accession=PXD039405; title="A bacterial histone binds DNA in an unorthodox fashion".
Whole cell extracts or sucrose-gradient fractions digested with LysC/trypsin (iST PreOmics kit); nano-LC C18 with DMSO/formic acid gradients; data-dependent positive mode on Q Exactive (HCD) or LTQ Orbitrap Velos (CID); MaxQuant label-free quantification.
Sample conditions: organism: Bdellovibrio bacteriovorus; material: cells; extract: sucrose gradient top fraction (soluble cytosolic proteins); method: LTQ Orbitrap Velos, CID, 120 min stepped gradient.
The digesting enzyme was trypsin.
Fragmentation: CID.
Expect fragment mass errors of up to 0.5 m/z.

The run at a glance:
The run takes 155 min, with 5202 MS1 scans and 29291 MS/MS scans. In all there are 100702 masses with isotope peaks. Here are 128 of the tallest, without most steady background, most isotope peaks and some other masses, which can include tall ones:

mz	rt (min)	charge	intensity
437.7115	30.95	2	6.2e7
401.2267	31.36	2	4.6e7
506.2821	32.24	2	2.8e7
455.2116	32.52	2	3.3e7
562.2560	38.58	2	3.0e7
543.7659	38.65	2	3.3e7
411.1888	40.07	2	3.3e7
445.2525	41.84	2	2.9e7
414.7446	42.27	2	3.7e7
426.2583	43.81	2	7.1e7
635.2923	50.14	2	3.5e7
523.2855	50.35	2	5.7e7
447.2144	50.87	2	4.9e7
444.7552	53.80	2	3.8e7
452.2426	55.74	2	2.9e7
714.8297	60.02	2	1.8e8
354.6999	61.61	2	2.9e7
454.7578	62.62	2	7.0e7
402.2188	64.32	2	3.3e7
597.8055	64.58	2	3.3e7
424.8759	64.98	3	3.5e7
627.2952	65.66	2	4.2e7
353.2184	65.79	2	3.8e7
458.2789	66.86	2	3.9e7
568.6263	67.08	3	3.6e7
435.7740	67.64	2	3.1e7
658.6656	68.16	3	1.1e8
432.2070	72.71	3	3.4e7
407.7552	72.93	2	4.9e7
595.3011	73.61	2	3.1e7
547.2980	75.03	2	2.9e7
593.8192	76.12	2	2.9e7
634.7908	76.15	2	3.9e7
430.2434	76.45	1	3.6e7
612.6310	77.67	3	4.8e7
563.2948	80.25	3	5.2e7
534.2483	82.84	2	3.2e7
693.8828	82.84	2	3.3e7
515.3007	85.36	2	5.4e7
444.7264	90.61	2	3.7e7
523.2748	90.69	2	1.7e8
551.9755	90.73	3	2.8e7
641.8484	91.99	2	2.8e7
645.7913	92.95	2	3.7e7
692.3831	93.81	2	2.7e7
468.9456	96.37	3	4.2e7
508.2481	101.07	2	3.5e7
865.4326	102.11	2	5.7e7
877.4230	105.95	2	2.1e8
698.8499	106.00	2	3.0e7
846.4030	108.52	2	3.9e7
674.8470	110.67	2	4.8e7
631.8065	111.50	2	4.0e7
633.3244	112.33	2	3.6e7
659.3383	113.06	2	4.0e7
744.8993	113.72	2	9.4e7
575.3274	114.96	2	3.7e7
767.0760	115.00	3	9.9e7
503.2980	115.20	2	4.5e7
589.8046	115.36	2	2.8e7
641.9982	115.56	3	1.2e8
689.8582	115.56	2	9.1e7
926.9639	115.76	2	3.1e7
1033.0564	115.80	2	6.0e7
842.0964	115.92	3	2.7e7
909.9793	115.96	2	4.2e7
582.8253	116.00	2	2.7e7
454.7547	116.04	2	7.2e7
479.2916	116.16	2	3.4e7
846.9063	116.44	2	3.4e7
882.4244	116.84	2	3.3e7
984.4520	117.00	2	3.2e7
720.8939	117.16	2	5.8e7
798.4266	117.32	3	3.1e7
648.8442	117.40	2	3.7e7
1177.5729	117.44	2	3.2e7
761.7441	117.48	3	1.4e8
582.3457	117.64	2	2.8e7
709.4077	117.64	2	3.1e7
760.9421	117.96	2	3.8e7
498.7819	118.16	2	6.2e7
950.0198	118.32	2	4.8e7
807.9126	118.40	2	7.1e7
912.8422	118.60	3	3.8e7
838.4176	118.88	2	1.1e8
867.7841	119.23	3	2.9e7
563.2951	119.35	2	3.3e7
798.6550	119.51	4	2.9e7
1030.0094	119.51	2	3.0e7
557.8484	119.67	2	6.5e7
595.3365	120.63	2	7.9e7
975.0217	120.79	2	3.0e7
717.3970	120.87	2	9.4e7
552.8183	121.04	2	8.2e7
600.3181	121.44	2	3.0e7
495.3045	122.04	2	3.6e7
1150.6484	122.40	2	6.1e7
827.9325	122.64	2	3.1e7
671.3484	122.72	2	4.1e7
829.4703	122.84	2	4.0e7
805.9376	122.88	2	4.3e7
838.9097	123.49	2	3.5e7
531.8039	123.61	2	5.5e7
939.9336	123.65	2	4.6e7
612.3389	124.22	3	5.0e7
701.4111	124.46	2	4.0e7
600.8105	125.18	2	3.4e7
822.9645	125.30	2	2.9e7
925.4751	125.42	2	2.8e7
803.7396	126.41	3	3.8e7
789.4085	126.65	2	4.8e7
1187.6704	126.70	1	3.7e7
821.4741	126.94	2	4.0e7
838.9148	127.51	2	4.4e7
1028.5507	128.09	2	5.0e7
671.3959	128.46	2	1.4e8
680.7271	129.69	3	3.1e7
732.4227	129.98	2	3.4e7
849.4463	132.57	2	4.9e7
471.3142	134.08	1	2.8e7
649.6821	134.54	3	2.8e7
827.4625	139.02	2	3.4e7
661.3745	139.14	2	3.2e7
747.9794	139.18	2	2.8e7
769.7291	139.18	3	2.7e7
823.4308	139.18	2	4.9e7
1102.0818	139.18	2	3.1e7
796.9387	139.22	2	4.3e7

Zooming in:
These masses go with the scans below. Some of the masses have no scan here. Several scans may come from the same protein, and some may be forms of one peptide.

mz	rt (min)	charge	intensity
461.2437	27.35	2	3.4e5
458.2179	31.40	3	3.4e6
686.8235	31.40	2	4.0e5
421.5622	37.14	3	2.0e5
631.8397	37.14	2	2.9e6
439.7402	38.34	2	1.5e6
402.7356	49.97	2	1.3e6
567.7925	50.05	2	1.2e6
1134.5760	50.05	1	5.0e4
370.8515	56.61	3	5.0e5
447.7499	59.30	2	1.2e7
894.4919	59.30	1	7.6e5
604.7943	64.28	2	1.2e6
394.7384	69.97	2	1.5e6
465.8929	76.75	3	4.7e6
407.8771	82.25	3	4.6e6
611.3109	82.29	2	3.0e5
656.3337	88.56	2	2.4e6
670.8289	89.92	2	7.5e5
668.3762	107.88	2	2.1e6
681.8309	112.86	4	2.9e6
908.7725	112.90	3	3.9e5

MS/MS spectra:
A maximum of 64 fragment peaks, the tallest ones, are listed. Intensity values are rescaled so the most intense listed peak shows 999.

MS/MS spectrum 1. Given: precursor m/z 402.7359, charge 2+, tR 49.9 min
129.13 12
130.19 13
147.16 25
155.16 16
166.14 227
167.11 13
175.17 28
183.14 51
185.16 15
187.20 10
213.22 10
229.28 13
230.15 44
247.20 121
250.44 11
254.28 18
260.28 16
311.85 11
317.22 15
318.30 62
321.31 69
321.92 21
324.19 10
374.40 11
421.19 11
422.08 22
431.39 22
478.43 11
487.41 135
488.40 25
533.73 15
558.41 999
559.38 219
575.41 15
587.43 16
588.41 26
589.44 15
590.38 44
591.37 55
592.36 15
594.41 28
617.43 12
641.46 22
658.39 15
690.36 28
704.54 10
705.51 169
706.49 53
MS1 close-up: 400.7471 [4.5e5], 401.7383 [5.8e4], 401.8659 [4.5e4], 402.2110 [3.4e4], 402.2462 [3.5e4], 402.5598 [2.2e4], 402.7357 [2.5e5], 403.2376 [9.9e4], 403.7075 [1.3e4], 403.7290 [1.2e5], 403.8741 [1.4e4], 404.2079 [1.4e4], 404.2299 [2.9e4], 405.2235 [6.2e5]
Proposed sequence: VM[Oxidation]AIGGLK (prob. 99%)
From: Lon protease (lon, Q6MH16)
Matched peaks: y6 = 558.41, y6+i = 559.38, y7 = 705.51, y5 = 487.41, b2 = 247.20, b3 = 318.30, y7+i = 706.49, b2-NH3 = 230.15, y1 = 147.16, b4 = 431.39

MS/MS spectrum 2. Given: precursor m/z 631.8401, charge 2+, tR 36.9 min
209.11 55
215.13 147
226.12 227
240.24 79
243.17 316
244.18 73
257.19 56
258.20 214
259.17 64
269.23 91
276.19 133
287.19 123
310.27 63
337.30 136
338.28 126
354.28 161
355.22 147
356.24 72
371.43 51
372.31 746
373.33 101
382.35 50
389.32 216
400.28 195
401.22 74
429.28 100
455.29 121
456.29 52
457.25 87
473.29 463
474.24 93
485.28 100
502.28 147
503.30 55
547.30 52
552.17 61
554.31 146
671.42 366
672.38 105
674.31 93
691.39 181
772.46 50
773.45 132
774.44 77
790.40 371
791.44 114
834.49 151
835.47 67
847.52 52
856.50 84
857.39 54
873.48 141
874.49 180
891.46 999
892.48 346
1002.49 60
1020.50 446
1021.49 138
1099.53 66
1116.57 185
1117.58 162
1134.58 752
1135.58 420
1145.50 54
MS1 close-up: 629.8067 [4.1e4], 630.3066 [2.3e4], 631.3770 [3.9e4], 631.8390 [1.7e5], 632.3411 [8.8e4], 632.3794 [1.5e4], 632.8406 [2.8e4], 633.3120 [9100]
Proposed sequence: KNEGYVVTPQK (prob. 99%)
From: Lon protease (lon, Q6MH16)
Matched peaks: y8 = 891.46, y10 = 1134.58, y3 = 372.31, y4 = 473.29, y9 = 1020.50, y10+i = 1135.58, b7 = 790.40, y6 = 671.42, y8+i = 892.48, b2 = 243.17, b2-NH3 = 226.12, y2-NH3 = 258.20, b10 = 1116.57, b6 = 691.39, y8-NH3 or b8-NH3 = 874.49, b3-H2O or y3-H2O = 354.28, y7 = 834.49, a2 = 215.13, y5-H2O = 554.31, b8-H2O or y8-H2O = 873.48, y9+i = 1021.49, b7-NH3 = 773.45, y4-H2O = 455.29, b7+i = 791.44, y6+i = 672.38, y3+i = 373.33, b4 = 429.28, y4+i = 474.24, b6-NH3 = 674.31, b7-NH3+i = 774.44, y7+i = 835.47, b10-NH3 = 1099.53, y9-H2O = 1002.49, y2-H2O = 257.19, b7-H2O = 772.46

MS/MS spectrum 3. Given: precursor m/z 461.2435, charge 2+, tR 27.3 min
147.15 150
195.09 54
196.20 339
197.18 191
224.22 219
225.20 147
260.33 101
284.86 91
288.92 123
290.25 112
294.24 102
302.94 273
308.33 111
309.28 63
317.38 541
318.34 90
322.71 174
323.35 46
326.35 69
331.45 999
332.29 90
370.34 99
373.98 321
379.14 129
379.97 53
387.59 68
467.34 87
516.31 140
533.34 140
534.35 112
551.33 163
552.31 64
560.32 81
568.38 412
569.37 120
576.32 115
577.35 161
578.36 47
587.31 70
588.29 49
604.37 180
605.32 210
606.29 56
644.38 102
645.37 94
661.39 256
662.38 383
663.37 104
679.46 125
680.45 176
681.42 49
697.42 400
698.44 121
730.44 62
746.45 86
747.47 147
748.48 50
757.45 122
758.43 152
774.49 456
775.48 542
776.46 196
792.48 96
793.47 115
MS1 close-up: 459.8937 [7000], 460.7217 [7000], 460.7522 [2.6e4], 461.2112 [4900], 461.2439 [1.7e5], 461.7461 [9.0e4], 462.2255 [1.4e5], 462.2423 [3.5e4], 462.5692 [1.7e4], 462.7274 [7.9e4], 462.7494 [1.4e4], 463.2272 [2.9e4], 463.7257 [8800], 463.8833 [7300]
Proposed sequence: [Gln->pyro-Glu]-QLENHGLK (prob. 98%)
From: Lon protease (lon, Q6MH16)
Matched peaks: b7 = 775.48, y3 = 317.38, y5 = 568.38, y6 = 697.42, b6 = 662.38, b5 = 605.32, b7+i = 776.46, y5-NH3 = 551.33, a5 = 577.35, b7-NH3 = 758.43, y1 = 147.15, b2 = 225.20, a7 = 747.47, y6-H2O = 679.46, b7-H2O = 757.45, y6+i = 698.44, y5+i = 569.37, y7-NH3 = 793.47, b6+i = 663.37, b6-H2O = 644.38, y2 = 260.33, y7-H2O = 792.48, y5^2 = 284.86, b5-H2O = 587.31, a3 = 326.35, y5-NH3+i = 552.31, b5+i = 606.29

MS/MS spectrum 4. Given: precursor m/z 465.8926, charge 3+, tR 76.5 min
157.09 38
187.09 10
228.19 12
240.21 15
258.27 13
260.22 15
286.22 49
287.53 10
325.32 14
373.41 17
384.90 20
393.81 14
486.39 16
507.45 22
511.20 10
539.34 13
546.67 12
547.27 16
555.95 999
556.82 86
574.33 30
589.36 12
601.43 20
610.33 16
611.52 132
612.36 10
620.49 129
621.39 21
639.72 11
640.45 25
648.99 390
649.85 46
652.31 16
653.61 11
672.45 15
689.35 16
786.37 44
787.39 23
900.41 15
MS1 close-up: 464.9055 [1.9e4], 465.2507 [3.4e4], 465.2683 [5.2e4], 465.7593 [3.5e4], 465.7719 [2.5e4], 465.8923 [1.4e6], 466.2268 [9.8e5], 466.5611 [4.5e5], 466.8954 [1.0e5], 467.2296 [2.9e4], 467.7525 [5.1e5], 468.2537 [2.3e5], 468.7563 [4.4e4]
Proposed sequence: VGEPLNPDDFHR (prob. 99%)
From: N-acetyltransferase domain-containing protein (Bd2465, Q6MKD4)
Matched peaks: y9^2 = 555.95, y11^2 = 648.99, b11^2 or y10-H2O^2 = 611.52, y10^2 = 620.49, b3 = 286.22, y6 = 786.37, y4 = 574.33, y6+i = 787.39, y8^2 = 507.45, b6 = 610.33, y7 = 900.41

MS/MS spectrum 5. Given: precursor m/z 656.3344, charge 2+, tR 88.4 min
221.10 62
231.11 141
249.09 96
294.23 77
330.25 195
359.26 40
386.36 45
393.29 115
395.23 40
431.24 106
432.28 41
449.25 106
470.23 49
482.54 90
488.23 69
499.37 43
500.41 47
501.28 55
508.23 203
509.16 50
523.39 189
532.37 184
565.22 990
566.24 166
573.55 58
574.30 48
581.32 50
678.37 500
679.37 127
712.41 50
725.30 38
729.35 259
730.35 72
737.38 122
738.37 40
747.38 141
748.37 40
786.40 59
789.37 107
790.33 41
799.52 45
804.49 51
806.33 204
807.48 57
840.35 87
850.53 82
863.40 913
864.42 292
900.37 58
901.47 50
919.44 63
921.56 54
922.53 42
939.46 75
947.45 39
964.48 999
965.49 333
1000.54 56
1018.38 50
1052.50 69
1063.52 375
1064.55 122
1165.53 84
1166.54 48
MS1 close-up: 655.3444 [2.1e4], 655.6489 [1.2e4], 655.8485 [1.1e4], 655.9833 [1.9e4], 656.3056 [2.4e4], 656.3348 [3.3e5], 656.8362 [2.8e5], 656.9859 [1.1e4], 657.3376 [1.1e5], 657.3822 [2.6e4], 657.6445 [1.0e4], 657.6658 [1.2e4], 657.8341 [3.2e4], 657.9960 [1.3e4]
Proposed sequence: FTVTGQLGDVM[Oxidation]K (prob. 99%)
From: Lon protease (lon, Q6MH16)
Matched peaks: y9 = 964.48, y5 = 565.22, y8 = 863.40, y6 = 678.37, y10 = 1063.52, y9+i = 965.49, y8+i = 864.42, b7-H2O = 729.35, y7 = 806.33, y4 = 508.23, b3-H2O = 330.25, y10-H2O^2 = 523.39, y10^2 = 532.37, y5+i = 566.24, b2-H2O = 231.11, b7 = 747.38, y6+i = 679.37, y10+i = 1064.55, y3 = 393.29, y7-NH3 = 789.37, b4 = 449.25, b4-H2O = 431.24, b2 = 249.09, b11 = 1165.53, y2 = 294.23, b5-H2O = 488.23, b9 = 919.44, a2 = 221.10, b8-H2O = 786.40, y7+i = 807.48, b10-H2O = 1000.54, b8 = 804.49, y4+i = 509.16, b10 = 1018.38, b11+i = 1166.54, y7-NH3+i = 790.33, b7+i = 748.37, y9-NH3 = 947.45

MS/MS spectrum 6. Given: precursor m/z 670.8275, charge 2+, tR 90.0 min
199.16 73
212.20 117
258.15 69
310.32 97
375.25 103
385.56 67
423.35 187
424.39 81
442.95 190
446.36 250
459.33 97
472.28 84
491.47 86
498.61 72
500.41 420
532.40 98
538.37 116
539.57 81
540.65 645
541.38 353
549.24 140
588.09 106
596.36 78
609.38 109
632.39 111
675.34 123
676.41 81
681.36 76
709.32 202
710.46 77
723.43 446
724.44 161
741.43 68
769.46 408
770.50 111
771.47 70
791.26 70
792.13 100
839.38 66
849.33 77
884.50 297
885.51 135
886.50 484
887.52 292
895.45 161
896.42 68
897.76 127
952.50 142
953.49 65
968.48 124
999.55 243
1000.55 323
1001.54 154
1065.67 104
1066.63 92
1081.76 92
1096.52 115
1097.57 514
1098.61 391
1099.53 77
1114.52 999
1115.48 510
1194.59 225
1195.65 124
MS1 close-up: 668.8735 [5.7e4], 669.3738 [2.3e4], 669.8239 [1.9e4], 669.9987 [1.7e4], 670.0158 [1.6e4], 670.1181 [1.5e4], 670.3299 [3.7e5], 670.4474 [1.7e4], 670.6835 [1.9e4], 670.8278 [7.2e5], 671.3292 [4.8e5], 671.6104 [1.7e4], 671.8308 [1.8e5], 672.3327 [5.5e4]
Proposed sequence: ILDDDHWGLEK (prob. 99%)
From: Lon protease (lon, Q6MH16)
Matched peaks: y9 = 1114.52, y9+i = 1115.48, y8^2 = 500.41, y6 = 769.46, y7 = 884.50, y4 = 446.36, y8 = 999.55, b10 = 1194.59, b6 = 709.32, y7^2 = 442.95, b7 = 895.45, b8 = 952.50, y7+i = 885.51, b10+i = 1195.65, y9-H2O = 1096.52, y6+i = 770.50, y5 = 632.39, b9 = 1065.67, y8-H2O^2 = 491.47, b6+i = 710.46, a6 = 681.36, a2 = 199.16, y2-H2O = 258.15, b7+i = 896.42, b8+i = 953.49

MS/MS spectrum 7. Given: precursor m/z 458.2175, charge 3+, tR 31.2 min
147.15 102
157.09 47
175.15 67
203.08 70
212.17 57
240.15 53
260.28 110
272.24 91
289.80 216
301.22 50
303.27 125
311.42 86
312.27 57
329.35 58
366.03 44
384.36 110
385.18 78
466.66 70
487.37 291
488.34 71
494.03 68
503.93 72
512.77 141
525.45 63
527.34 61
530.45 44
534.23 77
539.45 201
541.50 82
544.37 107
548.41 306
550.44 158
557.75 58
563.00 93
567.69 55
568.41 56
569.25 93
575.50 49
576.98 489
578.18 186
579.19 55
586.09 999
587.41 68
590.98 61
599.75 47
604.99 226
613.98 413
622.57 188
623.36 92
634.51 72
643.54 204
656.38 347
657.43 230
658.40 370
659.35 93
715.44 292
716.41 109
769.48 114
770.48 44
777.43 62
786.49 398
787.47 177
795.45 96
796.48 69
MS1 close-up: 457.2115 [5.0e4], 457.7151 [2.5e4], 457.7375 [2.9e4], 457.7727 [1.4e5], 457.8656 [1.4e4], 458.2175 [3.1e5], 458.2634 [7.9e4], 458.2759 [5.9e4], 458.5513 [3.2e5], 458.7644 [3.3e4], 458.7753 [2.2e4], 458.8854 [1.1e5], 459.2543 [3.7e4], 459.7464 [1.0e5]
Proposed sequence: SDALRDHHYMK (prob. 99%)
From: N-acetyltransferase domain-containing protein (Bd2465, Q6MKD4)
Matched peaks: y9^2 = 586.09, y9-H2O^2 = 576.98, b10^2 = 613.98, b6 = 658.40, b9^2 = 548.41, y5 = 715.44, b10-H2O^2 = 604.99, y4^2 = 289.80, y10^2 = 643.54, b9-H2O^2 = 539.45, y8^2 = 550.44, y5+i = 716.41, y1 = 147.15, b7 = 795.45, b6+i = 659.35, b5^2 = 272.24, y8-H2O^2 = 541.50, b2 = 203.08, y7^2 = 494.03, a2 = 175.15, b7-H2O = 777.43

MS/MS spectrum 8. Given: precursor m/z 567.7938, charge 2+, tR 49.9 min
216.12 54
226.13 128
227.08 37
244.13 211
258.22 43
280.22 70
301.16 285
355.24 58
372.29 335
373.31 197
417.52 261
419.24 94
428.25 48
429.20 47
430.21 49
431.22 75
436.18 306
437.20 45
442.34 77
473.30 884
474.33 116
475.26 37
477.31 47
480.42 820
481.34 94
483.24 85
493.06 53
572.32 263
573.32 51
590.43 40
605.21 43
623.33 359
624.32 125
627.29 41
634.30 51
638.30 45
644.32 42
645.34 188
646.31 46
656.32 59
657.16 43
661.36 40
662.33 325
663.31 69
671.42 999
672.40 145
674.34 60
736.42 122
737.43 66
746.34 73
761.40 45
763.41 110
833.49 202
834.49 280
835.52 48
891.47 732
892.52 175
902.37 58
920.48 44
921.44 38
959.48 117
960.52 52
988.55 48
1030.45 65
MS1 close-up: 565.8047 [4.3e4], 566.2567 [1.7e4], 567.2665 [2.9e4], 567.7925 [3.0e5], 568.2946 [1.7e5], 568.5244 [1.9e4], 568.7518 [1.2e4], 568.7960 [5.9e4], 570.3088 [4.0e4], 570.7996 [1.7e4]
Relative to scan 2, this peptide measures about 128.09 Da lighter. The peaks in common include scan 2's y3, y4, y6, y7 and y8. Shifted by that mass: scan 2's b4 to 301.16 (b3 here), b7 to 662.33 (b6 here), b10 to 988.55 (b9 here).
Proposed sequence: NEGYVVTPQK (prob. 99%)
From: Lon protease (lon, Q6MH16)
Matched peaks: y6 = 671.42, y4 = 473.30, y8 = 891.47, y3 = 372.29, b6 = 662.33, a4 = 436.18, b3 = 301.16, y7 = 834.49, y5 = 572.32, b2 = 244.13, b6-NH3 = 645.34, y8+i = 892.52, y6+i = 672.40, b2-H2O = 226.13, y4+i = 474.33, b7 = 763.41, b7-NH3 = 746.34, b6+i = 663.31, y3-NH3 = 355.24, a2 = 216.12, a6 = 634.30, y5+i = 573.32, b9 = 988.55, y7+i = 835.52, b6-NH3+i = 646.31, y2-NH3 = 258.22, b6-H2O = 644.32

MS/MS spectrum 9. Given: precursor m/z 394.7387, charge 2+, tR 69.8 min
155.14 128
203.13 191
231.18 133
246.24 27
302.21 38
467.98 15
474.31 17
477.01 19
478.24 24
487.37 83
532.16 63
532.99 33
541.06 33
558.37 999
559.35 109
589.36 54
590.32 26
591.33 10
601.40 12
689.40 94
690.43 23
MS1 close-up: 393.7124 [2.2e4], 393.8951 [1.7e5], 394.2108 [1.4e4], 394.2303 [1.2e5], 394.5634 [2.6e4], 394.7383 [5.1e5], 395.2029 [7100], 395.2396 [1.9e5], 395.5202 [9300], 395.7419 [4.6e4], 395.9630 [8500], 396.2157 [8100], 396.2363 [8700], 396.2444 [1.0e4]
Against scan 1, this peptide measures about 15.99 Da lighter. Shared peaks include that scan's y5 and y6. Moved by the same mass: that scan's b2 to 231.18, b3 to 302.21, y7 to 689.40.
Proposed sequence: VMAIGGLK (prob. 90%)
From: Lon protease (lon, Q6MH16)
Matched peaks: y6 = 558.37, a2 = 203.13, b2 = 231.18, y6+i = 559.35, y7 = 689.40, y5 = 487.37, b3 = 302.21, y7+i = 690.43

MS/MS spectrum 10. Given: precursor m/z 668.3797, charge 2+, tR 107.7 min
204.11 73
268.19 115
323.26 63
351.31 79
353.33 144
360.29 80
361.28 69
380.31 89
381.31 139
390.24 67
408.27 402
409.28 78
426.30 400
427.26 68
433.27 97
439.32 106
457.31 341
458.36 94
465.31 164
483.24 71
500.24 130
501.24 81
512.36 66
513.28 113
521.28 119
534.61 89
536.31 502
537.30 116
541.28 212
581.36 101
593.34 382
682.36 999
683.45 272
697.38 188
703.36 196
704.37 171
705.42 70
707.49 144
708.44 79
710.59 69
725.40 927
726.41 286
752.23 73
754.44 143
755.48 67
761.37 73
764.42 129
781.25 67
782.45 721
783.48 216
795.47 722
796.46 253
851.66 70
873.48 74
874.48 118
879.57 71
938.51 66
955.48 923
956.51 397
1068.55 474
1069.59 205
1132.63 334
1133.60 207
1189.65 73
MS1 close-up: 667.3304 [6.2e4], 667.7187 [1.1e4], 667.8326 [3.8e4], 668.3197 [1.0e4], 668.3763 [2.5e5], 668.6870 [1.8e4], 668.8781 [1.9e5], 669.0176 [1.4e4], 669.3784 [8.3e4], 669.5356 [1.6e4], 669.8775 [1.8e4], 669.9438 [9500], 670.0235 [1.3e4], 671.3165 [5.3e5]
Proposed sequence: GPILC[Carbamidomethyl]LAGPPGVGK (prob. 90%)
From: Lon protease (lon, Q6MH16)
Matched peaks: y8 = 682.36, b7 = 725.40, y10 = 955.48, y9 = 795.47, b8 = 782.45, y6-H2O = 536.31, y11 = 1068.55, y10+i = 956.51, y5 = 457.31, b12 = 1132.63, b7+i = 726.41, y8+i = 683.45, y9+i = 796.46, b8+i = 783.48, b5 = 541.28, b12+i = 1133.60, y11+i = 1069.59, a7 = 697.38, a4 = 353.33, a8 = 754.44, b4 = 381.31, b8-H2O = 764.42, b3 = 268.19, a5 = 513.28, y5-H2O = 439.32, y5+i = 458.36, y4 = 360.29, b13 = 1189.65, y2 = 204.11, b9 = 879.57, y10-NH3 = 938.51

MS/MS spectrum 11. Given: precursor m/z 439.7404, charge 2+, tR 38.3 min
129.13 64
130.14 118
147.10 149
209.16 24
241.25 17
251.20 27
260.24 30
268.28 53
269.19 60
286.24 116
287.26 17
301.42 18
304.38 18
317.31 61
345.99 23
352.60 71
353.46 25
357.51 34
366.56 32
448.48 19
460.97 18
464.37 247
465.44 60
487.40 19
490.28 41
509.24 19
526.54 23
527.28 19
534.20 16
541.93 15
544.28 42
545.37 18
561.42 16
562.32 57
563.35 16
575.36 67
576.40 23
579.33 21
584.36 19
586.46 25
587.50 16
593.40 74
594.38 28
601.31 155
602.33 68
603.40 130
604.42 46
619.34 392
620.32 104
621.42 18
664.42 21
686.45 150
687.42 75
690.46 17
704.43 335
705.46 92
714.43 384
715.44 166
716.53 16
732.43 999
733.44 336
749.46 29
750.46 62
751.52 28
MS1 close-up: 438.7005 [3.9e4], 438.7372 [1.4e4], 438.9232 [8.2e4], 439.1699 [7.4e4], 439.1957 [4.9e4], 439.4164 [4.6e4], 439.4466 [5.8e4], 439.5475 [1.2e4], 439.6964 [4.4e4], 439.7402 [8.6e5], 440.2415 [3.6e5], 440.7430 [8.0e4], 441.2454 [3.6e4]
Proposed sequence: EREFGIK (prob. 99%)
From: Lon protease (lon, Q6MH16)
Matched peaks: b6 = 732.43, b5 = 619.34, b6-H2O = 714.43, b6+i = 733.44, a6 = 704.43, y4 = 464.37, b5-H2O = 601.31, y1 = 147.10, y1-NH3 = 130.14, b2 = 286.24, b5+i = 620.32, y5 = 593.40, y5-H2O = 575.36, y1-H2O = 129.13, y3 = 317.31, b2-NH3 = 269.19, y4+i = 465.44, b4 = 562.32, b2-H2O = 268.28, b4-H2O = 544.28, y2 = 260.24, y6 = 749.46, y5+i = 594.38, b4+i = 563.35

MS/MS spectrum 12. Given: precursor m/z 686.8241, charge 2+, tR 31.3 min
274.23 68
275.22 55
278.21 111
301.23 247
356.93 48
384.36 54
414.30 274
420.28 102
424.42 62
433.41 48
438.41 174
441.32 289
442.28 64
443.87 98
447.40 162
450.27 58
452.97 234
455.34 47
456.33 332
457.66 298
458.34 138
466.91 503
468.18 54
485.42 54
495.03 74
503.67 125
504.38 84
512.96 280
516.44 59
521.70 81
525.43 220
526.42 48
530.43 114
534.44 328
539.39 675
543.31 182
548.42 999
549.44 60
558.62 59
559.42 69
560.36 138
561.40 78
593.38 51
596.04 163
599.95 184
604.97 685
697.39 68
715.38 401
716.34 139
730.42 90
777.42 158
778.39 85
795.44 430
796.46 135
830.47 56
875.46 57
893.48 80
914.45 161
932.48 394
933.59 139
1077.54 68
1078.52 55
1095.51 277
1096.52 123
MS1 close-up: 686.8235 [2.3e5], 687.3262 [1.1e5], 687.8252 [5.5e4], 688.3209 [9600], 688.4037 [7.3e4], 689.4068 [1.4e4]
The same neutral mass as scan 7, in a different charge state and at about the same time. Shared peaks include scan 7's b7, b9^2 and y5.
Proposed sequence: SDALRDHHYMK (prob. 98%)
From: N-acetyltransferase domain-containing protein (Bd2465, Q6MKD4)
Matched peaks: b9^2 = 548.42, b8^2 = 466.91, b7 = 795.44, y5 = 715.38, b8 = 932.48, y3 = 441.32, b9 = 1095.51, b5 = 543.31, b8-H2O = 914.45, b7-H2O = 777.42, y5+i = 716.34, b8+i = 933.59, y4-H2O = 560.36, b7+i = 796.46, b9+i = 1096.52, y2 = 278.21, b9-H2O = 1077.54, b3 = 274.23, y5-H2O = 697.39, y3+i = 442.28, y6 = 830.47

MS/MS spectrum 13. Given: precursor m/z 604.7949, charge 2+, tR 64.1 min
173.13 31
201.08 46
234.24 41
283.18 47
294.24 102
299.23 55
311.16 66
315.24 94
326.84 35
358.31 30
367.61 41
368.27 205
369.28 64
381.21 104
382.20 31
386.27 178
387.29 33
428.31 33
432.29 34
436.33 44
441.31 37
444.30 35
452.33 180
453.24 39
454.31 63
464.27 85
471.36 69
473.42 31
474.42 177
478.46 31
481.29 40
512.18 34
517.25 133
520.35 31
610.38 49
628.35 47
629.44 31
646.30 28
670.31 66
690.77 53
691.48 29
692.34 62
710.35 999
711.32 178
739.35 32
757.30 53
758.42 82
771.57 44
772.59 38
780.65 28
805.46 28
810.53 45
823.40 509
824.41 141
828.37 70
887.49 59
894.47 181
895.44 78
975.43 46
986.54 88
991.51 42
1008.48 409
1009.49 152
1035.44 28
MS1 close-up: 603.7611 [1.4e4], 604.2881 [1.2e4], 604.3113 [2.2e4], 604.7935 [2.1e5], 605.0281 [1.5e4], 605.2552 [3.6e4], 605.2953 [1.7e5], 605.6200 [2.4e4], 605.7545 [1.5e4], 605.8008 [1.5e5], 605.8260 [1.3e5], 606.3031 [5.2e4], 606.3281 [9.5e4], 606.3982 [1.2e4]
Proposed sequence: SINALEEAM[Oxidation]SK (prob. 99%)
From: Lon protease (lon, Q6MH16)
Matched peaks: y6 = 710.35, y7 = 823.40, y9 = 1008.48, b4-H2O = 368.27, y8 = 894.47, y4 = 452.33, b4 = 386.27, y6+i = 711.32, y9+i = 1009.49, y7+i = 824.41, y3 = 381.21, b3 = 315.24, y8+i = 895.44, b8 = 828.37, a5 = 471.36, y6-H2O = 692.34, b6-H2O = 610.38, b6 = 628.35, b2 = 201.08, b9 = 975.43, b8-H2O = 810.53, y9-NH3 = 991.51, y2 = 234.24, b5-H2O = 481.29, y4+i = 453.24, b4+i = 387.29, b7-H2O = 739.35, y3+i = 382.20, a2 = 173.13, a4 = 358.31, y7-H2O = 805.46

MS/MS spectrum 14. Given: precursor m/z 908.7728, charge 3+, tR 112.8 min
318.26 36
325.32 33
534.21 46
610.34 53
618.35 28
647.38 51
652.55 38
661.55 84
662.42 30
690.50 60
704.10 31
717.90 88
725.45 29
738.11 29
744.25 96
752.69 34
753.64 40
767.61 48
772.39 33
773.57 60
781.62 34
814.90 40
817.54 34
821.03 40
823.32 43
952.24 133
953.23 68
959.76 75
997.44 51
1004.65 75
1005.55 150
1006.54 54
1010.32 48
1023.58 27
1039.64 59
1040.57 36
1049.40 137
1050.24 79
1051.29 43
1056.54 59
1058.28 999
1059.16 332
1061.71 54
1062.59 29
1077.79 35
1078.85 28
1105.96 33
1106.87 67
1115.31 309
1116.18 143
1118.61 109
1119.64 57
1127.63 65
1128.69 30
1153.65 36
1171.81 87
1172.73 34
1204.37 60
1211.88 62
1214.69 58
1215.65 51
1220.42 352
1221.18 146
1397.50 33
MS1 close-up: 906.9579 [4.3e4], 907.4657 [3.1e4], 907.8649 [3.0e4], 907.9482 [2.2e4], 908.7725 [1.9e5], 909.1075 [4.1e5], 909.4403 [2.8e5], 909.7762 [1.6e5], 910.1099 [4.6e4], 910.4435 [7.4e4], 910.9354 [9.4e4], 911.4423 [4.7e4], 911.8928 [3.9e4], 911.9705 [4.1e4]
Against scan 4, this peptide measures about 1328.64 Da heavier. Recurring here: scan 4's b6. Shifted by that mass, divided by the ion's charge: that scan's y8^2 to 1171.81 (y20^2 here), y9^2 to 1220.42 (y21^2 here).
Proposed sequence: VGEPLNPDDFHRNDIVVC[Carbamidomethyl]LTDNGK (prob. 99%)
From: N-acetyltransferase domain-containing protein (Bd2465, Q6MKD4)
Matched peaks: y18^2 = 1058.28, y21^2 = 1220.42, y19^2 = 1115.31, y9 = 1005.55, y18-H2O^2 or y18-NH3^2 = 1049.40, y16^2 = 952.24, y10 = 1118.61, y20^2 = 1171.81, b18^2 = 1039.64, y10+i = 1119.64, y9+i = 1006.54, b6 = 610.34, y6 = 647.38, y5 = 534.21, y14^2 = 821.03, y3 = 318.26, y13^2 = 752.69

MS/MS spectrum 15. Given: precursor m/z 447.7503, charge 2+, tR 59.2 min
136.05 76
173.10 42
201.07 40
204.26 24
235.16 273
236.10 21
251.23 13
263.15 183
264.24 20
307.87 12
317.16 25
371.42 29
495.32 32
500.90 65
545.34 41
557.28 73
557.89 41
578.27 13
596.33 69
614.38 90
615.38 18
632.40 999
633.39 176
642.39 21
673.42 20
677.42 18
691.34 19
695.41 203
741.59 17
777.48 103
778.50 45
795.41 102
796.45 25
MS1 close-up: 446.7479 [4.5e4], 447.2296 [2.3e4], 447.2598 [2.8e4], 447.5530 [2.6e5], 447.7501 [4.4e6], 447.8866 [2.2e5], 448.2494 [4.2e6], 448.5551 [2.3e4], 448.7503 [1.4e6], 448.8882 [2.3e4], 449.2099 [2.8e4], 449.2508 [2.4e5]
Proposed sequence: VYSEVLGK (prob. 99%)
From: N-acetyltransferase domain-containing protein (Bd2465, Q6MKD4)
Matched peaks: y6 = 632.40, a2 = 235.16, b2 = 263.15, y6+i = 633.39, y7-H2O = 777.48, y7 = 795.41, y6-H2O = 614.38, Y immonium = 136.05, y5 = 545.34, y7+i = 796.45, y3 = 317.16, y2 = 204.26, b6-H2O = 673.42, b6 = 691.34, b5 = 578.27

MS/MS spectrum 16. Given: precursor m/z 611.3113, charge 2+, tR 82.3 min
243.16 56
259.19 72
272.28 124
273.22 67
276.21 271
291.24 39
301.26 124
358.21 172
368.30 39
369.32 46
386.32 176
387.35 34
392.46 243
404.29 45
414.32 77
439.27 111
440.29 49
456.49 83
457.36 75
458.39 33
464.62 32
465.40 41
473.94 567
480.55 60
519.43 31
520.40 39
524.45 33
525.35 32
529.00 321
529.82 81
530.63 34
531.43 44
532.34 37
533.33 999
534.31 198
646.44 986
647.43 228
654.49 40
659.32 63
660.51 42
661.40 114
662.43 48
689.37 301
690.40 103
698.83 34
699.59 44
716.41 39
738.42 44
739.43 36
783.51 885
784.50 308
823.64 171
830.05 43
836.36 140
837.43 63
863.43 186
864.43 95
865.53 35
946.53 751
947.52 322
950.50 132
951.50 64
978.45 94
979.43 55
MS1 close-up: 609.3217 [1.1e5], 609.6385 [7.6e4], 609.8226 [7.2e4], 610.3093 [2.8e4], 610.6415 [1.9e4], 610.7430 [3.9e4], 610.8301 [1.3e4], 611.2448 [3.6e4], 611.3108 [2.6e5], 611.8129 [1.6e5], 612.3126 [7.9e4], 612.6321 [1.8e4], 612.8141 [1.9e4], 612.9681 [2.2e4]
Proposed sequence: FQYHLFNPR (prob. 99%)
From: N-acetyltransferase domain-containing protein (Bd2465, Q6MKD4)
Matched peaks: y4 = 533.33, y5 = 646.44, y6 = 783.51, y7 = 946.53, y7^2 = 473.94, y7+i = 947.52, y6+i = 784.50, b5 = 689.37, b2 = 276.21, y6^2 = 392.46, y5+i = 647.43, y4+i = 534.31, y3 = 386.32, b6 = 836.36, b7 = 950.50, y2 = 272.28, a5 = 661.40, b3 = 439.27, b5+i = 690.40, b2-NH3 = 259.19, b7+i = 951.50, b6+i = 837.43, y3-NH3 = 369.32, y3-H2O = 368.30, y3+i = 387.35

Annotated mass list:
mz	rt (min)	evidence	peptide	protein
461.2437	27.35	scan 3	[Gln->pyro-Glu]-QLENHGLK	lon
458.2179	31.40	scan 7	SDALRDHHYMK	N-acetyltransferase domain-containing protein (Q6MKD4)
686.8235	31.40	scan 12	SDALRDHHYMK	N-acetyltransferase domain-containing protein (Q6MKD4)
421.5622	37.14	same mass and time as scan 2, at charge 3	KNEGYVVTPQK	lon
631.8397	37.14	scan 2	KNEGYVVTPQK	lon
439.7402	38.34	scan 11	EREFGIK	lon
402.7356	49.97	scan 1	VM[Oxidation]AIGGLK	lon
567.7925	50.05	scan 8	NEGYVVTPQK	lon
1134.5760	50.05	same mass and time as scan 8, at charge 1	NEGYVVTPQK	lon
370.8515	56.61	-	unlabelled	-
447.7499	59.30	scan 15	VYSEVLGK	N-acetyltransferase domain-containing protein (Q6MKD4)
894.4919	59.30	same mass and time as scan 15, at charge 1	VYSEVLGK	N-acetyltransferase domain-containing protein (Q6MKD4)
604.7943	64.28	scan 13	SINALEEAM[Oxidation]SK	lon
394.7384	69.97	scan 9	VMAIGGLK	lon
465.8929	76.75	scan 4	VGEPLNPDDFHR	N-acetyltransferase domain-containing protein (Q6MKD4)
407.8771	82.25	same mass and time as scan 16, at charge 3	FQYHLFNPR	N-acetyltransferase domain-containing protein (Q6MKD4)
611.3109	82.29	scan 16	FQYHLFNPR	N-acetyltransferase domain-containing protein (Q6MKD4)
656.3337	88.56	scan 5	FTVTGQLGDVM[Oxidation]K	lon
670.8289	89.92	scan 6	ILDDDHWGLEK	lon
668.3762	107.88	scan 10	GPILC[Carbamidomethyl]LAGPPGVGK	lon
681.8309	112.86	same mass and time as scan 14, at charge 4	VGEPLNPDDFHRNDIVVC[Carbamidomethyl]LTDNGK	N-acetyltransferase domain-containing protein (Q6MKD4)
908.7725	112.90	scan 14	VGEPLNPDDFHRNDIVVC[Carbamidomethyl]LTDNGK	N-acetyltransferase domain-containing protein (Q6MKD4)

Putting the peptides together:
- Scans 1, 2, 3, 5, 6, 8, 9, 10, 11 and 13: 9 peptides of Lon protease (lon, Q6MH16). These scans cover residues 34-44, 317-327, 347-360, 509-516, 593-603, 653-664, 742-749 and 814-820 of its 831 residues.
- Scans 4, 7, 12, 14, 15 and 16: 5 peptides of N-acetyltransferase domain-containing protein (Bd2465, Q6MKD4). These scans cover residues 4-12, 32-63 and 77-87 of its 225 residues.